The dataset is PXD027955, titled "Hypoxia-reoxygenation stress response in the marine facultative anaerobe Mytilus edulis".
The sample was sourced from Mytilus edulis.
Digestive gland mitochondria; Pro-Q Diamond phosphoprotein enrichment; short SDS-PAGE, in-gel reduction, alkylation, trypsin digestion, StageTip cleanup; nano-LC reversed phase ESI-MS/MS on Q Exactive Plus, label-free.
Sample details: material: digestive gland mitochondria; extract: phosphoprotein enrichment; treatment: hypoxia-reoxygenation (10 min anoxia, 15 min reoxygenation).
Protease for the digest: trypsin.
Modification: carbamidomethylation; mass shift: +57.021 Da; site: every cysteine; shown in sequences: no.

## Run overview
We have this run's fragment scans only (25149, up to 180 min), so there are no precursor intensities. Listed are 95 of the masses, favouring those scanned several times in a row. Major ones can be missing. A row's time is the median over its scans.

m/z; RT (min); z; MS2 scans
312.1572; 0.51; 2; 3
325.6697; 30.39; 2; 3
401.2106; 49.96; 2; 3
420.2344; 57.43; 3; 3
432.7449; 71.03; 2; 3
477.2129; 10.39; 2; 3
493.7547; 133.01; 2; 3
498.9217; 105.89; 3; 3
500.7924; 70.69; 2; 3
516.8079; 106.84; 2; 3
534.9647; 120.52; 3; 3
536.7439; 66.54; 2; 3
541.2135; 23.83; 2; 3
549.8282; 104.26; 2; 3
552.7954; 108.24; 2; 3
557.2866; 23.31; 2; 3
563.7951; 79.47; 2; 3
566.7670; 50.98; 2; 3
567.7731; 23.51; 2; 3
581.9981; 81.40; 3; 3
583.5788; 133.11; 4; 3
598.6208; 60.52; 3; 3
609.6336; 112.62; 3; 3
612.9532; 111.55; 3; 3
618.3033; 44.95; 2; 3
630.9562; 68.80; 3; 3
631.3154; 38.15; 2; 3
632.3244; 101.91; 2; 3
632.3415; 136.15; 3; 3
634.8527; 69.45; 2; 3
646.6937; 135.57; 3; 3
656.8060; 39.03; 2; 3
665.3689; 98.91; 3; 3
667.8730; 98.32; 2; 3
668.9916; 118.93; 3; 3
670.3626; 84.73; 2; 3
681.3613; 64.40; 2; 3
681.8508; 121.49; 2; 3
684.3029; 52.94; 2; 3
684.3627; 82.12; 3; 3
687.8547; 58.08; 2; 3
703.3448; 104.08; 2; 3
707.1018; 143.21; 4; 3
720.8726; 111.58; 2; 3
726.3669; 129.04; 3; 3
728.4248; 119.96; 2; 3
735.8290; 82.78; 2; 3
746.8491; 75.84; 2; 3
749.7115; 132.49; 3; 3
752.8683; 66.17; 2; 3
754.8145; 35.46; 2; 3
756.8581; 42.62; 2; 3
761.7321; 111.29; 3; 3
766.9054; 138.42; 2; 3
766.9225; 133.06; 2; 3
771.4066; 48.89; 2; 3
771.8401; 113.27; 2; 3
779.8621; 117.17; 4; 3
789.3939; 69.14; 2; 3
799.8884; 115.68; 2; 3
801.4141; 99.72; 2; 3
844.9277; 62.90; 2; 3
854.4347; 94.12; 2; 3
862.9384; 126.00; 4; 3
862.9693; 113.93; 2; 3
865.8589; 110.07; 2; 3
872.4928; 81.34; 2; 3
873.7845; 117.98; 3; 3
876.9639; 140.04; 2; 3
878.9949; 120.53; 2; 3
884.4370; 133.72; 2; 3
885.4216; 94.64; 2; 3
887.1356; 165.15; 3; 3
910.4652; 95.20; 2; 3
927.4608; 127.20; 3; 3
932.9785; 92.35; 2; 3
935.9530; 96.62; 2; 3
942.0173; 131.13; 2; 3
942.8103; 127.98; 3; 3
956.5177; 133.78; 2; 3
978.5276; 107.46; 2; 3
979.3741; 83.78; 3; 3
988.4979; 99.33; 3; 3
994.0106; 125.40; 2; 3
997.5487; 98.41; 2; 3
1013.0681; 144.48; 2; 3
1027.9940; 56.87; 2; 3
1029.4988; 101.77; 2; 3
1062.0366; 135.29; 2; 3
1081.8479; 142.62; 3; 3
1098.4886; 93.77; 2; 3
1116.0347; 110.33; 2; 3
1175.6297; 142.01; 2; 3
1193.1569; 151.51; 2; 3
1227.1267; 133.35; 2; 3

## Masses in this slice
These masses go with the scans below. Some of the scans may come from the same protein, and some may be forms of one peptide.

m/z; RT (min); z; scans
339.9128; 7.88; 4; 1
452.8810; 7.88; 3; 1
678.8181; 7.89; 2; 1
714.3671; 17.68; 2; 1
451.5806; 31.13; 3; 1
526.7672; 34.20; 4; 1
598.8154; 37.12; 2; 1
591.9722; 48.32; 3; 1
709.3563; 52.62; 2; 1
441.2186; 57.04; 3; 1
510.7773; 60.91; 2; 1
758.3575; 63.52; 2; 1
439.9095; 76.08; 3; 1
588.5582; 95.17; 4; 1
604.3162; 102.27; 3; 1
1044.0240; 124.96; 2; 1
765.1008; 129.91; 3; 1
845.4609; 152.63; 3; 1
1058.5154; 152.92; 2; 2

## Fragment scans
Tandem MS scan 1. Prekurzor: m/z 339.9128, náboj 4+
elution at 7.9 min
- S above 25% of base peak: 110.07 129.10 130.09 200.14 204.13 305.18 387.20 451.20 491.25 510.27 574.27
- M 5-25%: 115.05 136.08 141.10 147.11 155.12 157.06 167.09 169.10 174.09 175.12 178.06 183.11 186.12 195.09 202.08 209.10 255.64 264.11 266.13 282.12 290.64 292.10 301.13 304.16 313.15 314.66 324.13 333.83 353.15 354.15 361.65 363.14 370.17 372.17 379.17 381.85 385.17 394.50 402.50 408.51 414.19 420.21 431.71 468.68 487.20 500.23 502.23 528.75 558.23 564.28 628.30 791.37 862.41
Peptide: VNSGHAYHADTGK, probability 99%
Ion assignments: 147.11 -> y1 | 204.13 -> y2 | 305.18 -> y3 | 420.21 -> y4 | 491.25 -> y5 | 628.30 -> y6 | 314.66 -> y6++ | 791.37 -> y7 | 862.41 -> y8 | 431.71 -> y8++ | 500.23 -> y9++ | 333.83 -> y9+++ | 528.75 -> y10++ | 381.85 -> y11+++ | 313.15 -> b9+++ | 385.17 -> b11+++ | 129.10 -> y1-H2O | 130.09 -> y1-NH3 | 186.12 -> a2 | 167.09 -> int(GH-CO) | 174.09 -> int(NS-CO) | 195.09 -> int(GH) | 202.08 -> int(NS) | 209.10 -> int(HA) | 264.11 -> int(SGH-H2O) | 266.13 -> int(GHA) | 282.12 -> int(SGH) | 301.13 -> int(YH) | 324.13 -> int(HAD) | 353.15 -> int(SGHA) | 372.17 -> int(HAY) | 487.20 -> int(YHAD) | 110.07 -> imm. H | 136.08 -> imm. Y

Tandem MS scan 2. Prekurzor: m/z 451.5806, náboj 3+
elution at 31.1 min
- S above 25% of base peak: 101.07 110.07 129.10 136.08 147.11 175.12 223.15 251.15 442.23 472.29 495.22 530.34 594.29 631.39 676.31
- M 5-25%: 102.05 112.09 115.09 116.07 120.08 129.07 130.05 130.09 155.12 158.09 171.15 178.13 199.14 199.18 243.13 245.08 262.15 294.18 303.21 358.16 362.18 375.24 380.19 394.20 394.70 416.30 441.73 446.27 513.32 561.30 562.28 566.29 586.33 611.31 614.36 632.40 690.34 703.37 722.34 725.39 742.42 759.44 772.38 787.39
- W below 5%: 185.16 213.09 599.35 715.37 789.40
Peptide: HIEDVQTNLKR, probability 99%
Ion assignments: 175.12 -> y1 | 303.21 -> y2 | 416.30 -> y3 | 530.34 -> y4 | 631.39 -> y5 | 759.44 -> y6 | 251.15 -> b2 | 380.19 -> b3 | 495.22 -> b4 | 594.29 -> b5 | 722.34 -> b6 | 158.09 -> y1-NH3 | 513.32 -> y4-NH3 | 614.36 -> y5-NH3 | 742.42 -> y6-NH3 | 362.18 -> b3-H2O | 223.15 -> a2 | 566.29 -> a5 | 243.13 -> int(IE) | 245.08 -> int(ED) | 358.16 -> int(IED) | 101.07 -> imm. Q | 102.05 -> imm. E | 110.07 -> imm. H | 112.09 -> imm. R-NH3

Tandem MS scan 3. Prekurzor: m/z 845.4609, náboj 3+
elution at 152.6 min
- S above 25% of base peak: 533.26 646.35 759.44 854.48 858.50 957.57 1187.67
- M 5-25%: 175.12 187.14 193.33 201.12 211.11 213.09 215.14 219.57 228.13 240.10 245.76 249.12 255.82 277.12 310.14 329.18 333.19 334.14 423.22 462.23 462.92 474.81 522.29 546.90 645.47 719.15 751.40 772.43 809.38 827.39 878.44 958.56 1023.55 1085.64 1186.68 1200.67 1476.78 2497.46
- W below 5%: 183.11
Peptide: YSTFQVTPPDLVTQVVLIAESAR, probability 90%
Ion assignments: 175.12 -> y1 | 333.19 -> y3 | 462.23 -> y4 | 533.26 -> y5 | 646.35 -> y6 | 759.44 -> y7 | 858.50 -> y8 | 957.57 -> y9 | 1085.64 -> y10 | 1186.68 -> y11 | 854.48 -> y16++ | 827.39 -> b7 | 334.14 -> b3-H2O | 809.38 -> b7-H2O | 183.11 -> int(VT-H2O) | 201.12 -> int(VT) | 213.09 -> int(PD) | 228.13 -> int(QV) | 249.12 -> int(TF) | 310.14 -> int(PPD) | 329.18 -> int(QVT) | 423.22 -> int(PPDL) | 522.29 -> int(PPDLV)

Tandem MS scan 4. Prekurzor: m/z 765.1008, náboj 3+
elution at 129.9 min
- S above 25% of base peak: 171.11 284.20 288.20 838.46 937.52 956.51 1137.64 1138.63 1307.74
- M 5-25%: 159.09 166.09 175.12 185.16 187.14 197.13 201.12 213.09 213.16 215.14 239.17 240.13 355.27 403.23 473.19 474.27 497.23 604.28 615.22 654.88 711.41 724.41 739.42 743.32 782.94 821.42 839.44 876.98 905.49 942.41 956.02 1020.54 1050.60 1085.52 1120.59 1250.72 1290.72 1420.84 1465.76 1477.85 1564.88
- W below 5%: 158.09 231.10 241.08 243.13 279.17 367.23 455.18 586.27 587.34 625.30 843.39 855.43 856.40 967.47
Peptide: VALVTGSTSGIGLSIVNHLADLR, probability 99%
Ion assignments: 175.12 -> y1 | 288.20 -> y2 | 403.23 -> y3 | 474.27 -> y4 | 587.34 -> y5 | 724.41 -> y6 | 838.46 -> y7 | 937.52 -> y8 | 1050.60 -> y9 | 1137.64 -> y10 | 1250.72 -> y11 | 1307.74 -> y12 | 1420.84 -> y13 | 1477.85 -> y14 | 739.42 -> y14++ | 1564.88 -> y15 | 782.94 -> y15++ | 876.98 -> y17++ | 905.49 -> y18++ | 956.02 -> y19++ | 171.11 -> b2 | 284.20 -> b3 | 158.09 -> y1-NH3 | 821.42 -> y7-NH3 | 1120.59 -> y10-NH3 | 1290.72 -> y12-NH3 | 711.41 -> b8-H2O | 1138.63 -> b13-H2O | 185.16 -> int(LV-CO) | 201.12 -> int(VT) | 213.16 -> int(LV)

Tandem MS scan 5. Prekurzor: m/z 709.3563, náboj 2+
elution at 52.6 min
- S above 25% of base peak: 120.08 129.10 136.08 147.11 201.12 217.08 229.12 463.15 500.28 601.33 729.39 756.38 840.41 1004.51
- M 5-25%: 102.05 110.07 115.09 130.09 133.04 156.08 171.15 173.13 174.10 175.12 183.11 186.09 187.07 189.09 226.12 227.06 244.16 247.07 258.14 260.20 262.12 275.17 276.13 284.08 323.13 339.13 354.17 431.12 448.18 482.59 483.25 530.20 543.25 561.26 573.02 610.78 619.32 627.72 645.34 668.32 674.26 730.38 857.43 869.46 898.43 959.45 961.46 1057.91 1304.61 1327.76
Peptide: IDANFQGATPQQK, probability 99%
Ion assignments: 147.11 -> y1 | 275.17 -> y2 | 500.28 -> y4 | 601.33 -> y5 | 729.39 -> y7 | 1004.51 -> y9 | 1304.61 -> y12 | 229.12 -> b2 | 561.26 -> b5 | 129.10 -> y1-H2O | 130.09 -> y1-NH3 | 258.14 -> y2-NH3 | 483.25 -> y4-NH3 | 840.41 -> y8-NH3 | 543.25 -> b5-H2O | 201.12 -> a2 | 186.09 -> int(AN) | 187.07 -> int(DA) | 226.12 -> int(PQ) | 262.12 -> int(NF) | 276.13 -> int(FQ) | 354.17 -> int(PQQ) | 448.18 -> int(DANF) | 120.08 -> imm. F

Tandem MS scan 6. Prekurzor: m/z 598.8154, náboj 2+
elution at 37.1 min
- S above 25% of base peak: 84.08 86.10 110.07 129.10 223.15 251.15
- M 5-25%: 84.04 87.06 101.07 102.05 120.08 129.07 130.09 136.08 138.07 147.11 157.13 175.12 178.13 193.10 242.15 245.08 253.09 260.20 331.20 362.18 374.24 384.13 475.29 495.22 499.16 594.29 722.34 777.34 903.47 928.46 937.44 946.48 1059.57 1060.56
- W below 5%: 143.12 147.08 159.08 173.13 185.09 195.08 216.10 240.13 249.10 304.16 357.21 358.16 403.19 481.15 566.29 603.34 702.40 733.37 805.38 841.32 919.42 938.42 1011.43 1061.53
Compared with scan 2, this peptide measures about 156.10 Da lighter. The peaks in common include that scan's b2, b4, b5 and b6. Moved by the same mass: scan 2's y2 to 147.11 (y1 here), y3 to 260.20 (y2 here), y4 to 374.24 (y3 here), y5 to 475.29 (y4 here), y6 to 603.34 (y5 here).
Peptide: HIEDVQTNLK, probability 99%
Ion assignments: 147.11 -> y1 | 260.20 -> y2 | 374.24 -> y3 | 475.29 -> y4 | 603.34 -> y5 | 702.40 -> y6 | 946.48 -> y8 | 1059.57 -> y9 | 251.15 -> b2 | 495.22 -> b4 | 594.29 -> b5 | 722.34 -> b6 | 937.44 -> b8 | 129.10 -> y1-H2O | 130.09 -> y1-NH3 | 357.21 -> y3-NH3 | 928.46 -> y8-H2O | 362.18 -> b3-H2O | 805.38 -> b7-H2O | 403.19 -> b7-H2O++ | 919.42 -> b8-H2O | 223.15 -> a2 | 566.29 -> a5 | 216.10 -> int(TN) | 245.08 -> int(ED) | 358.16 -> int(IED) | 84.04 -> imm. E-H2O | 84.08 -> imm. K-NH3 | 86.10 -> imm. L/I | 87.06 -> imm. N | 101.07 -> imm. Q | 102.05 -> imm. E | 110.07 -> imm. H

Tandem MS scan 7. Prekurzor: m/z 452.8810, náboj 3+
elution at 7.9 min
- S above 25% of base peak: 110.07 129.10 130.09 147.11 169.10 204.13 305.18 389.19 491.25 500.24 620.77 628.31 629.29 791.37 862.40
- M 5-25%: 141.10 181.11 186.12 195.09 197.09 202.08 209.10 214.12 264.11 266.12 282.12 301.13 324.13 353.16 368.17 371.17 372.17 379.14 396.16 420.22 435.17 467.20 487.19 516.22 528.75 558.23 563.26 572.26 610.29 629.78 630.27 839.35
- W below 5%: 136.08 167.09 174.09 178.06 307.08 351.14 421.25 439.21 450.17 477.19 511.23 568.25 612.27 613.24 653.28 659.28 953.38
Same neutral mass as scan 1, in a different charge state and at about the same time. Recurring here: scan 1's y2, y3, y5, y6, y7, y8, y9++ and y10++.
Peptide: VNSGHAYHADTGK, probability 99%
Ion assignments: 147.11 -> y1 | 204.13 -> y2 | 305.18 -> y3 | 491.25 -> y5 | 628.31 -> y6 | 791.37 -> y7 | 862.40 -> y8 | 500.24 -> y9++ | 528.75 -> y10++ | 572.26 -> y11++ | 214.12 -> b2 | 129.10 -> y1-H2O | 130.09 -> y1-NH3 | 610.29 -> y6-H2O | 563.26 -> y11-H2O++ | 620.77 -> y12-NH3++ | 197.09 -> b2-NH3 | 568.25 -> b11-H2O++ | 186.12 -> a2 | 167.09 -> int(GH-CO) | 174.09 -> int(NS-CO) | 181.11 -> int(HA-CO) | 195.09 -> int(GH) | 202.08 -> int(NS) | 209.10 -> int(HA) | 264.11 -> int(SGH-H2O) | 266.12 -> int(GHA) | 282.12 -> int(SGH) | 301.13 -> int(YH) | 324.13 -> int(HAD) | 353.16 -> int(SGHA) | 372.17 -> int(HAY) | 396.16 -> int(NSGH) | 487.19 -> int(YHAD) | 110.07 -> imm. H | 136.08 -> imm. Y

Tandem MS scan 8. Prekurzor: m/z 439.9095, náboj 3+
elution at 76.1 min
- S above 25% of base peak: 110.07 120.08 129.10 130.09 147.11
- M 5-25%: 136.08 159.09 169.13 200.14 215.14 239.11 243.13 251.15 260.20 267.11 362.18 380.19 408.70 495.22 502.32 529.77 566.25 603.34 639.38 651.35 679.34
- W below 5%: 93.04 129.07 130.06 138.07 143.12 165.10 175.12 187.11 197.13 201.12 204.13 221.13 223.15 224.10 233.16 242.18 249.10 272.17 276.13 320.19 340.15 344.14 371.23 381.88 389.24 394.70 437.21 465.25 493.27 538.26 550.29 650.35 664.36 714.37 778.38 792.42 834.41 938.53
Peptide: HEIDALHLEIK, probability 99%
Ion assignments: 147.11 -> y1 | 260.20 -> y2 | 389.24 -> y3 | 502.32 -> y4 | 639.38 -> y5 | 320.19 -> y5++ | 938.53 -> y8 | 267.11 -> b2 | 380.19 -> b3 | 495.22 -> b4 | 566.25 -> b5 | 679.34 -> b6 | 408.70 -> b7++ | 465.25 -> b8++ | 529.77 -> b9++ | 129.10 -> y1-H2O | 130.09 -> y1-NH3 | 242.18 -> y2-H2O | 371.23 -> y3-H2O | 249.10 -> b2-H2O | 362.18 -> b3-H2O | 239.11 -> a2 | 538.26 -> a5 | 651.35 -> a6 | 215.14 -> int(EI-CO) | 223.15 -> int(LH-CO) | 243.13 -> int(EI) | 251.15 -> int(LH) | 437.21 -> int(DALH) | 493.27 -> int(LHLE) | 110.07 -> imm. H

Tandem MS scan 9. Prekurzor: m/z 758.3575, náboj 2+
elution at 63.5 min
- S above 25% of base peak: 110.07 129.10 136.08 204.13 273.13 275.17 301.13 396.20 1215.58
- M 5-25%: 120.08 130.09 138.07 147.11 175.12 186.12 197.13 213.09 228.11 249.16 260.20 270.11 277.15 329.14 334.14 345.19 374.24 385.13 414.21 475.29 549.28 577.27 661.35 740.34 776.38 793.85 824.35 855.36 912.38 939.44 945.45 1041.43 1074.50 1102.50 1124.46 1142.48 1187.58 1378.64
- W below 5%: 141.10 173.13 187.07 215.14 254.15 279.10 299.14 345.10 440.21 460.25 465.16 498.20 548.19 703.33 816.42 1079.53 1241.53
Peptide: HYLYYDGETVAGK, probability 99%
Ion assignments: 147.11 -> y1 | 204.13 -> y2 | 275.17 -> y3 | 374.24 -> y4 | 475.29 -> y5 | 661.35 -> y7 | 776.38 -> y8 | 939.44 -> y9 | 1102.50 -> y10 | 1215.58 -> y11 | 1378.64 -> y12 | 301.13 -> b2 | 414.21 -> b3 | 577.27 -> b4 | 740.34 -> b5 | 855.36 -> b6 | 912.38 -> b7 | 1041.43 -> b8 | 1142.48 -> b9 | 129.10 -> y1-H2O | 130.09 -> y1-NH3 | 186.12 -> y2-H2O | 396.20 -> b3-H2O | 1124.46 -> b9-H2O | 273.13 -> a2 | 549.28 -> a4 | 187.07 -> int(GE) | 249.16 -> int(YL-CO) | 277.15 -> int(YL) | 279.10 -> int(YD) | 440.21 -> int(YLY) | 465.16 -> int(YDGE) | 110.07 -> imm. H | 136.08 -> imm. Y

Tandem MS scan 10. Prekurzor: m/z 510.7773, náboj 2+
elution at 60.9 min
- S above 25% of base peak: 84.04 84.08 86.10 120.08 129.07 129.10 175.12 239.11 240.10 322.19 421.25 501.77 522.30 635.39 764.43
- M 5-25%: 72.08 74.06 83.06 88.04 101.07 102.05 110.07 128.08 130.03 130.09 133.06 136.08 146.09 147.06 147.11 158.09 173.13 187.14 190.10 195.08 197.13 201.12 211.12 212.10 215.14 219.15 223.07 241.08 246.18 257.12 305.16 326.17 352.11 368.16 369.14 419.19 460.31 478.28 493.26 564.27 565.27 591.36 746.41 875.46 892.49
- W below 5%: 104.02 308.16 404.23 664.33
Peptide: QQEITVFR, probability 99%
Ion assignments: 175.12 -> y1 | 322.19 -> y2 | 421.25 -> y3 | 522.30 -> y4 | 635.39 -> y5 | 764.43 -> y6 | 892.49 -> y7 | 257.12 -> b2 | 158.09 -> y1-NH3 | 305.16 -> y2-NH3 | 404.23 -> y3-NH3 | 746.41 -> y6-H2O | 875.46 -> y7-NH3 | 239.11 -> b2-H2O | 240.10 -> b2-NH3 | 368.16 -> b3-H2O | 369.14 -> b3-NH3 | 101.07 -> a1 | 501.77 -> parent-H2O++ | 173.13 -> int(TV-CO) | 187.14 -> int(IT-CO) | 197.13 -> int(IT-H2O) | 201.12 -> int(TV) | 215.14 -> int(IT) | 72.08 -> imm. V | 74.06 -> imm. T | 84.04 -> imm. E-H2O | 86.10 -> imm. L/I | 102.05 -> imm. E | 120.08 -> imm. F

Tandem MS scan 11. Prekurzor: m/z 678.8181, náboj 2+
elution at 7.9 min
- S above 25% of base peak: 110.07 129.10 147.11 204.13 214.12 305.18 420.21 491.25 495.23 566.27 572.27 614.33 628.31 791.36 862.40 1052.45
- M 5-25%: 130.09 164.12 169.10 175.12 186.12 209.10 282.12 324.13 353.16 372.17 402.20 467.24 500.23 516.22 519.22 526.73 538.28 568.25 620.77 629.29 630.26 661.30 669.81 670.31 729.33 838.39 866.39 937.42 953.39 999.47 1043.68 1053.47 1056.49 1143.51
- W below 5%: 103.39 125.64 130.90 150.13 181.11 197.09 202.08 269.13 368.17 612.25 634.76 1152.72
The same neutral mass as scan 1, at another charge and at about the same time. The peaks in common include that scan's y2, y3, y4, y5, y6, y7, y8 and y9++.
Peptide: VNSGHAYHADTGK, probability 99%
Ion assignments: 147.11 -> y1 | 204.13 -> y2 | 305.18 -> y3 | 420.21 -> y4 | 491.25 -> y5 | 628.31 -> y6 | 791.36 -> y7 | 862.40 -> y8 | 999.47 -> y9 | 500.23 -> y9++ | 1056.49 -> y10 | 1143.51 -> y11 | 572.27 -> y11++ | 629.29 -> y12++ | 214.12 -> b2 | 495.23 -> b5 | 566.27 -> b6 | 729.33 -> b7 | 866.39 -> b8 | 937.42 -> b9 | 1052.45 -> b10 | 526.73 -> b10++ | 129.10 -> y1-H2O | 130.09 -> y1-NH3 | 402.20 -> y4-H2O | 620.77 -> y12-NH3++ | 197.09 -> b2-NH3 | 568.25 -> b11-H2O++ | 186.12 -> a2 | 467.24 -> a5 | 538.28 -> a6 | 669.81 -> parent-H2O++ | 670.31 -> parent-NH3++ | 181.11 -> int(HA-CO) | 202.08 -> int(NS) | 209.10 -> int(HA) | 282.12 -> int(SGH) | 324.13 -> int(HAD) | 353.16 -> int(SGHA) | 372.17 -> int(HAY) | 110.07 -> imm. H

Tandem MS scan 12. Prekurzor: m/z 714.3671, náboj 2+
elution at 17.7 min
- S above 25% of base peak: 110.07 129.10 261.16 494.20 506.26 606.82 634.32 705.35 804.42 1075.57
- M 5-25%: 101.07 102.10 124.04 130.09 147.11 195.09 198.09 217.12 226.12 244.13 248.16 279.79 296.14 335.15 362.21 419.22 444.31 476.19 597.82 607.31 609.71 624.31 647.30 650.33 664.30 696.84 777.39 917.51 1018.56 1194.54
Peptide: QSHGTIGLQSGTNK, probability 99%
Ion assignments: 147.11 -> y1 | 261.16 -> y2 | 362.21 -> y3 | 419.22 -> y4 | 506.26 -> y5 | 634.32 -> y6 | 804.42 -> y8 | 917.51 -> y9 | 1018.56 -> y10 | 1075.57 -> y11 | 606.82 -> y12++ | 650.33 -> y13++ | 624.31 -> b6 | 129.10 -> y1-H2O | 130.09 -> y1-NH3 | 244.13 -> y2-NH3 | 597.82 -> y12-H2O++ | 198.09 -> b2-H2O | 335.15 -> b3-H2O | 494.20 -> b5-NH3 | 664.30 -> b7-NH3 | 777.39 -> b8-NH3 | 101.07 -> a1 | 705.35 -> parent-H2O++ | 195.09 -> int(HG) | 296.14 -> int(HGT) | 110.07 -> imm. H

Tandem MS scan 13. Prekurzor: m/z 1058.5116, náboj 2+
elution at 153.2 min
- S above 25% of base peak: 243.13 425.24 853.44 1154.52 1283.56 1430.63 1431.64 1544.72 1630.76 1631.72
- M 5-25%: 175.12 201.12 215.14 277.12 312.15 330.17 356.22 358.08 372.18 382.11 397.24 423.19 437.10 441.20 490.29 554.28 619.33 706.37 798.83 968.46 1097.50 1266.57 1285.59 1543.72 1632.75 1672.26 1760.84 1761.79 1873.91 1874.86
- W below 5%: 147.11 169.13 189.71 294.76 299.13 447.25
Peptide: not identified

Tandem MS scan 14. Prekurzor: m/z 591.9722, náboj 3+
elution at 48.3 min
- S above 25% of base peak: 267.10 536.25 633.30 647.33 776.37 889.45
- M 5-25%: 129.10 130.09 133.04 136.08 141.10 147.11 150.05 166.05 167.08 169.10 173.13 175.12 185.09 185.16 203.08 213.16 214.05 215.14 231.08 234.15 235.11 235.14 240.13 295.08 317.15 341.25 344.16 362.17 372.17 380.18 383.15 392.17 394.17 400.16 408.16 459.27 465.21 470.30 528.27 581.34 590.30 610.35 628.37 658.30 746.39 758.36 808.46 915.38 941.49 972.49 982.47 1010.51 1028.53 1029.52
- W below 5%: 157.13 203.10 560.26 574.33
Peptide: KVIEGTPSESLPAACSK, probability 99%
Ion assignments: 147.11 -> y1 | 234.15 -> y2 | 394.17 -> y3 | 465.21 -> y4 | 536.25 -> y5 | 633.30 -> y6 | 317.15 -> y6++ | 746.39 -> y7 | 341.25 -> b3 | 470.30 -> b4 | 628.37 -> b6 | 941.49 -> b9 | 1028.53 -> b10 | 129.10 -> y1-H2O | 130.09 -> y1-NH3 | 610.35 -> b6-H2O | 1010.51 -> b10-H2O | 240.13 -> int(PAA) | 400.16 -> int(PAAC) | 133.04 -> imm. C(cam)

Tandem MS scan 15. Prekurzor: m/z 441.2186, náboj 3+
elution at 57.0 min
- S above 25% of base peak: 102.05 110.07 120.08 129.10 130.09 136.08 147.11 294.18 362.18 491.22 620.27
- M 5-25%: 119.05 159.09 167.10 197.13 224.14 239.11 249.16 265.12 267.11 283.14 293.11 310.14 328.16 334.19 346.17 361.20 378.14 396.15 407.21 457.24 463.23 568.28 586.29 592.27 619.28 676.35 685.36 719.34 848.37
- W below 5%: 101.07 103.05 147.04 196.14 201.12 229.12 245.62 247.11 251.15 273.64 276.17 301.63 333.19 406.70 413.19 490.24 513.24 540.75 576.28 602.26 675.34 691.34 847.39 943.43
Peptide: QLHEEVEYFK, probability 99%
Ion assignments: 147.11 -> y1 | 294.18 -> y2 | 457.24 -> y3 | 586.29 -> y4 | 685.36 -> y5 | 943.43 -> y7 | 540.75 -> y8++ | 129.10 -> y1-H2O | 130.09 -> y1-NH3 | 276.17 -> y2-H2O | 568.28 -> y4-H2O | 224.14 -> b2-H2O | 361.20 -> b3-H2O | 362.18 -> b3-NH3 | 490.24 -> b4-H2O | 491.22 -> b4-NH3 | 245.62 -> b4-H2O++ | 619.28 -> b5-H2O | 620.27 -> b5-NH3 | 310.14 -> b5-H2O++ | 719.34 -> b6-NH3 | 847.39 -> b7-H2O | 848.37 -> b7-NH3 | 101.07 -> a1 | 201.12 -> int(EV-CO) | 229.12 -> int(EV) | 239.11 -> int(HE-CO) | 251.15 -> int(LH) | 265.12 -> int(EY-CO) | 267.11 -> int(HE) | 293.11 -> int(EY) | 378.14 -> int(HEE-H2O) | 396.15 -> int(HEE) | 102.05 -> imm. E | 110.07 -> imm. H | 120.08 -> imm. F | 136.08 -> imm. Y

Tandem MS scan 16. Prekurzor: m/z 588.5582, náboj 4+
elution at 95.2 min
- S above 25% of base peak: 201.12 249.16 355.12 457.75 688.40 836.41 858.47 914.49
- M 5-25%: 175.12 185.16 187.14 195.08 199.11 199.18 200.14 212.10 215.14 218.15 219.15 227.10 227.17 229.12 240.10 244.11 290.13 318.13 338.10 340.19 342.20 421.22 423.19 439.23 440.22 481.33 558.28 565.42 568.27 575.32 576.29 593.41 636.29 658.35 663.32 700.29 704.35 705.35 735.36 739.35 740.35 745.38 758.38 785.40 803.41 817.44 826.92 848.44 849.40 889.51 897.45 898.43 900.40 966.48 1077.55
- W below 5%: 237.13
Peptide: EQDIIVHTLSHYPELNNSIK at M+1, probability 90%
Ion assignments: 575.32 -> y5 | 688.40 -> y6 | 817.44 -> y7 | 914.49 -> y8 | 457.75 -> y8++ | 1077.55 -> y9 | 758.38 -> y13++ | 826.92 -> y14++ | 735.36 -> b19+++ | 558.28 -> y5-NH3 | 897.45 -> y8-NH3 | 240.10 -> b2-H2O | 355.12 -> b3-H2O | 340.19 -> int(PEL) | 342.20 -> int(DII) | 439.23 -> int(HTLS) | 568.27 -> int(PELNN)

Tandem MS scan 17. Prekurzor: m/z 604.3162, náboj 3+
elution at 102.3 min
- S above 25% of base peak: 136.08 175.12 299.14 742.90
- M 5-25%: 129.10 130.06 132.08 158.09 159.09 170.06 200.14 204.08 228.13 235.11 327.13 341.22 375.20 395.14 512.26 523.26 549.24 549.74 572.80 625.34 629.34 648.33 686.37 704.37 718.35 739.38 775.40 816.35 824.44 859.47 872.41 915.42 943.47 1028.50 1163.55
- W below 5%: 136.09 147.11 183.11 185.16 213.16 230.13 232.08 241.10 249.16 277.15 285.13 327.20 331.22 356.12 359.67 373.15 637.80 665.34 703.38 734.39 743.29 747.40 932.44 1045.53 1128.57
Peptide: YYLNLVLVDEEERR, probability 99%
Ion assignments: 175.12 -> y1 | 331.22 -> y2 | 718.35 -> y5 | 359.67 -> y5++ | 932.44 -> y7 | 1045.53 -> y8 | 523.26 -> y8++ | 572.80 -> y9++ | 629.34 -> y10++ | 686.37 -> y11++ | 742.90 -> y12++ | 824.44 -> y13++ | 327.13 -> b2 | 158.09 -> y1-NH3 | 816.35 -> y6-NH3 | 915.42 -> y7-NH3 | 1028.50 -> y8-NH3 | 734.39 -> y12-NH3++ | 299.14 -> a2 | 185.16 -> int(LV-CO) | 200.14 -> int(LN-CO) | 213.16 -> int(LV) | 228.13 -> int(LN) | 249.16 -> int(YL-CO) | 277.15 -> int(YL) | 327.20 -> int(NLV) | 341.22 -> int(LNL) | 136.08 -> imm. Y

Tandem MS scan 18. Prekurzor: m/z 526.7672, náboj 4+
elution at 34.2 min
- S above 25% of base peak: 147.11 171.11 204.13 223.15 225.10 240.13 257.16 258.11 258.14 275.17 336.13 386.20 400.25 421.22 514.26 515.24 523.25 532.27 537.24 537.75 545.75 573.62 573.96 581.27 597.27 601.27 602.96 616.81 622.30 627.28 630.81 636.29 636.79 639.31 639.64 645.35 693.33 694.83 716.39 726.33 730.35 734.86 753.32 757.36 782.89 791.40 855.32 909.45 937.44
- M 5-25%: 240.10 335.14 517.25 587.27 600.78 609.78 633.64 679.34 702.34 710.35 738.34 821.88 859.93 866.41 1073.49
Peptide: GLQSHISDREHQAIQEQK, probability 99%
Ion assignments: 147.11 -> y1 | 275.17 -> y2 | 532.27 -> y4 | 716.39 -> y6 | 734.86 -> y12++ | 791.40 -> y13++ | 859.93 -> y14++ | 573.62 -> y14+++ | 171.11 -> b2 | 386.20 -> b4 | 630.81 -> b11++ | 694.83 -> b12++ | 730.35 -> b13++ | 257.16 -> y2-H2O | 258.14 -> y2-NH3 | 514.26 -> y4-H2O | 515.24 -> y4-NH3 | 782.89 -> y13-NH3++ | 622.30 -> b11-NH3++ | 573.96 -> y14+++ M+1

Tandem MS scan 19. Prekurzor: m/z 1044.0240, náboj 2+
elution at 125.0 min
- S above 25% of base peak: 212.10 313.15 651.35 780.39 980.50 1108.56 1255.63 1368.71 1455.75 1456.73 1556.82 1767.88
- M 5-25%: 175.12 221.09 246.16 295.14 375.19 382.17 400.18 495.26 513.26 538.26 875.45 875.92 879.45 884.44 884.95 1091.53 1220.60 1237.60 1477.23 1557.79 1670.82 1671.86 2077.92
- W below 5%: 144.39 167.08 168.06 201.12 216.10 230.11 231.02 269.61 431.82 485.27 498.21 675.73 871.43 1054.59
Peptide: YGVPNTSLFQTVELYEAR, probability 99%
Ion assignments: 175.12 -> y1 | 246.16 -> y2 | 375.19 -> y3 | 538.26 -> y4 | 651.35 -> y5 | 780.39 -> y6 | 879.45 -> y7 | 980.50 -> y8 | 1108.56 -> y9 | 1255.63 -> y10 | 1368.71 -> y11 | 1455.75 -> y12 | 1556.82 -> y13 | 1670.82 -> y14 | 1767.88 -> y15 | 884.44 -> y15++ | 221.09 -> b2 | 1091.53 -> y9-NH3 | 1237.60 -> y10-H2O | 875.45 -> y15-H2O++ | 875.92 -> y15-NH3++ | 201.12 -> int(SL) | 212.10 -> int(PN) | 216.10 -> int(NT) | 230.11 -> int(QT) | 295.14 -> int(PNT-H2O) | 313.15 -> int(PNT) | 400.18 -> int(PNTS) | 513.26 -> int(PNTSL)

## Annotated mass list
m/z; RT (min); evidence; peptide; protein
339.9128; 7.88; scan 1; VNSGHAYHADTGK; a variant or close relative of Heavy metal-binding protein HIP (P83425)
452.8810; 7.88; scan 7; VNSGHAYHADTGK; a variant or close relative of Heavy metal-binding protein HIP (P83425)
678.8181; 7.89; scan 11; VNSGHAYHADTGK; a variant or close relative of Heavy metal-binding protein HIP (P83425)
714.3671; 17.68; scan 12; QSHGTIGLQSGTNK; Transgelin (A0A8S3UAI8)
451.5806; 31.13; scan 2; HIEDVQTNLKR; 3-oxoacyl-[acyl-carrier-protein] reductase (A0A8S3R377)
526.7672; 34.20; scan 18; GLQSHISDREHQAIQEQK; VPS26 (A0A8S3SWG4)
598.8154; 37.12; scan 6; HIEDVQTNLK; 3-oxoacyl-[acyl-carrier-protein] reductase (A0A8S3R377)
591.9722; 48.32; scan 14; KVIEGTPSESLPAACSK; Transgelin (A0A8S3UAI8)
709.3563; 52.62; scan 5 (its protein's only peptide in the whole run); IDANFQGATPQQK; a variant or close relative of CNOT1 (A0A8S3TC05) (rests on one peptide)
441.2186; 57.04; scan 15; QLHEEVEYFK; Heavy metal-binding protein HIP (P83425)
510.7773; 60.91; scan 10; QQEITVFR; VPS26 (A0A8S3SWG4)
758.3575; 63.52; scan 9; HYLYYDGETVAGK; VPS26 (A0A8S3SWG4)
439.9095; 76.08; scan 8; HEIDALHLEIK; Heavy metal-binding protein HIP (P83425)
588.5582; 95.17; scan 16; EQDIIVHTLSHYPELNNSIK at M+1; VPS26 (A0A8S3SWG4)
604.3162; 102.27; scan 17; YYLNLVLVDEEERR; VPS26 (A0A8S3SWG4)
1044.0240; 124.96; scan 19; YGVPNTSLFQTVELYEAR; Transgelin (A0A8S3UAI8)
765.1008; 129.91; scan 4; VALVTGSTSGIGLSIVNHLADLR; 3-oxoacyl-[acyl-carrier-protein] reductase (A0A8S3R377)
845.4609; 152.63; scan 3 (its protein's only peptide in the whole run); YSTFQVTPPDLVTQVVLIAESAR; Phosphorylase b kinase regulatory subunit (A0A8S3SR19) (rests on one peptide)
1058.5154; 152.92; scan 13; unassigned; -

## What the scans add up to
- Scans 1, 7, 8, 11 and 15: 3 peptides of Heavy metal-binding protein HIP (P83425) or of its close relatives.
- Scans 2, 4 and 6: 3 peptides of 3-oxoacyl-[acyl-carrier-protein] reductase (MEDL_16182, A0A8S3R377). These scans cover residues 12-34 and 47-57 of its 248 residues.
- Scans 9, 10, 16, 17 and 18: 5 peptides of VPS26 (MEDL_38990, A0A8S3SWG4). These scans cover residues 44-56, 151-170, 277-290, 294-301 and 320-337 of its 373 residues.
- Scans 12, 14 and 19: 3 peptides of Transgelin (MEDL_50287, A0A8S3UAI8). These scans cover residues 93-109, 137-154 and 199-212 of its 431 residues.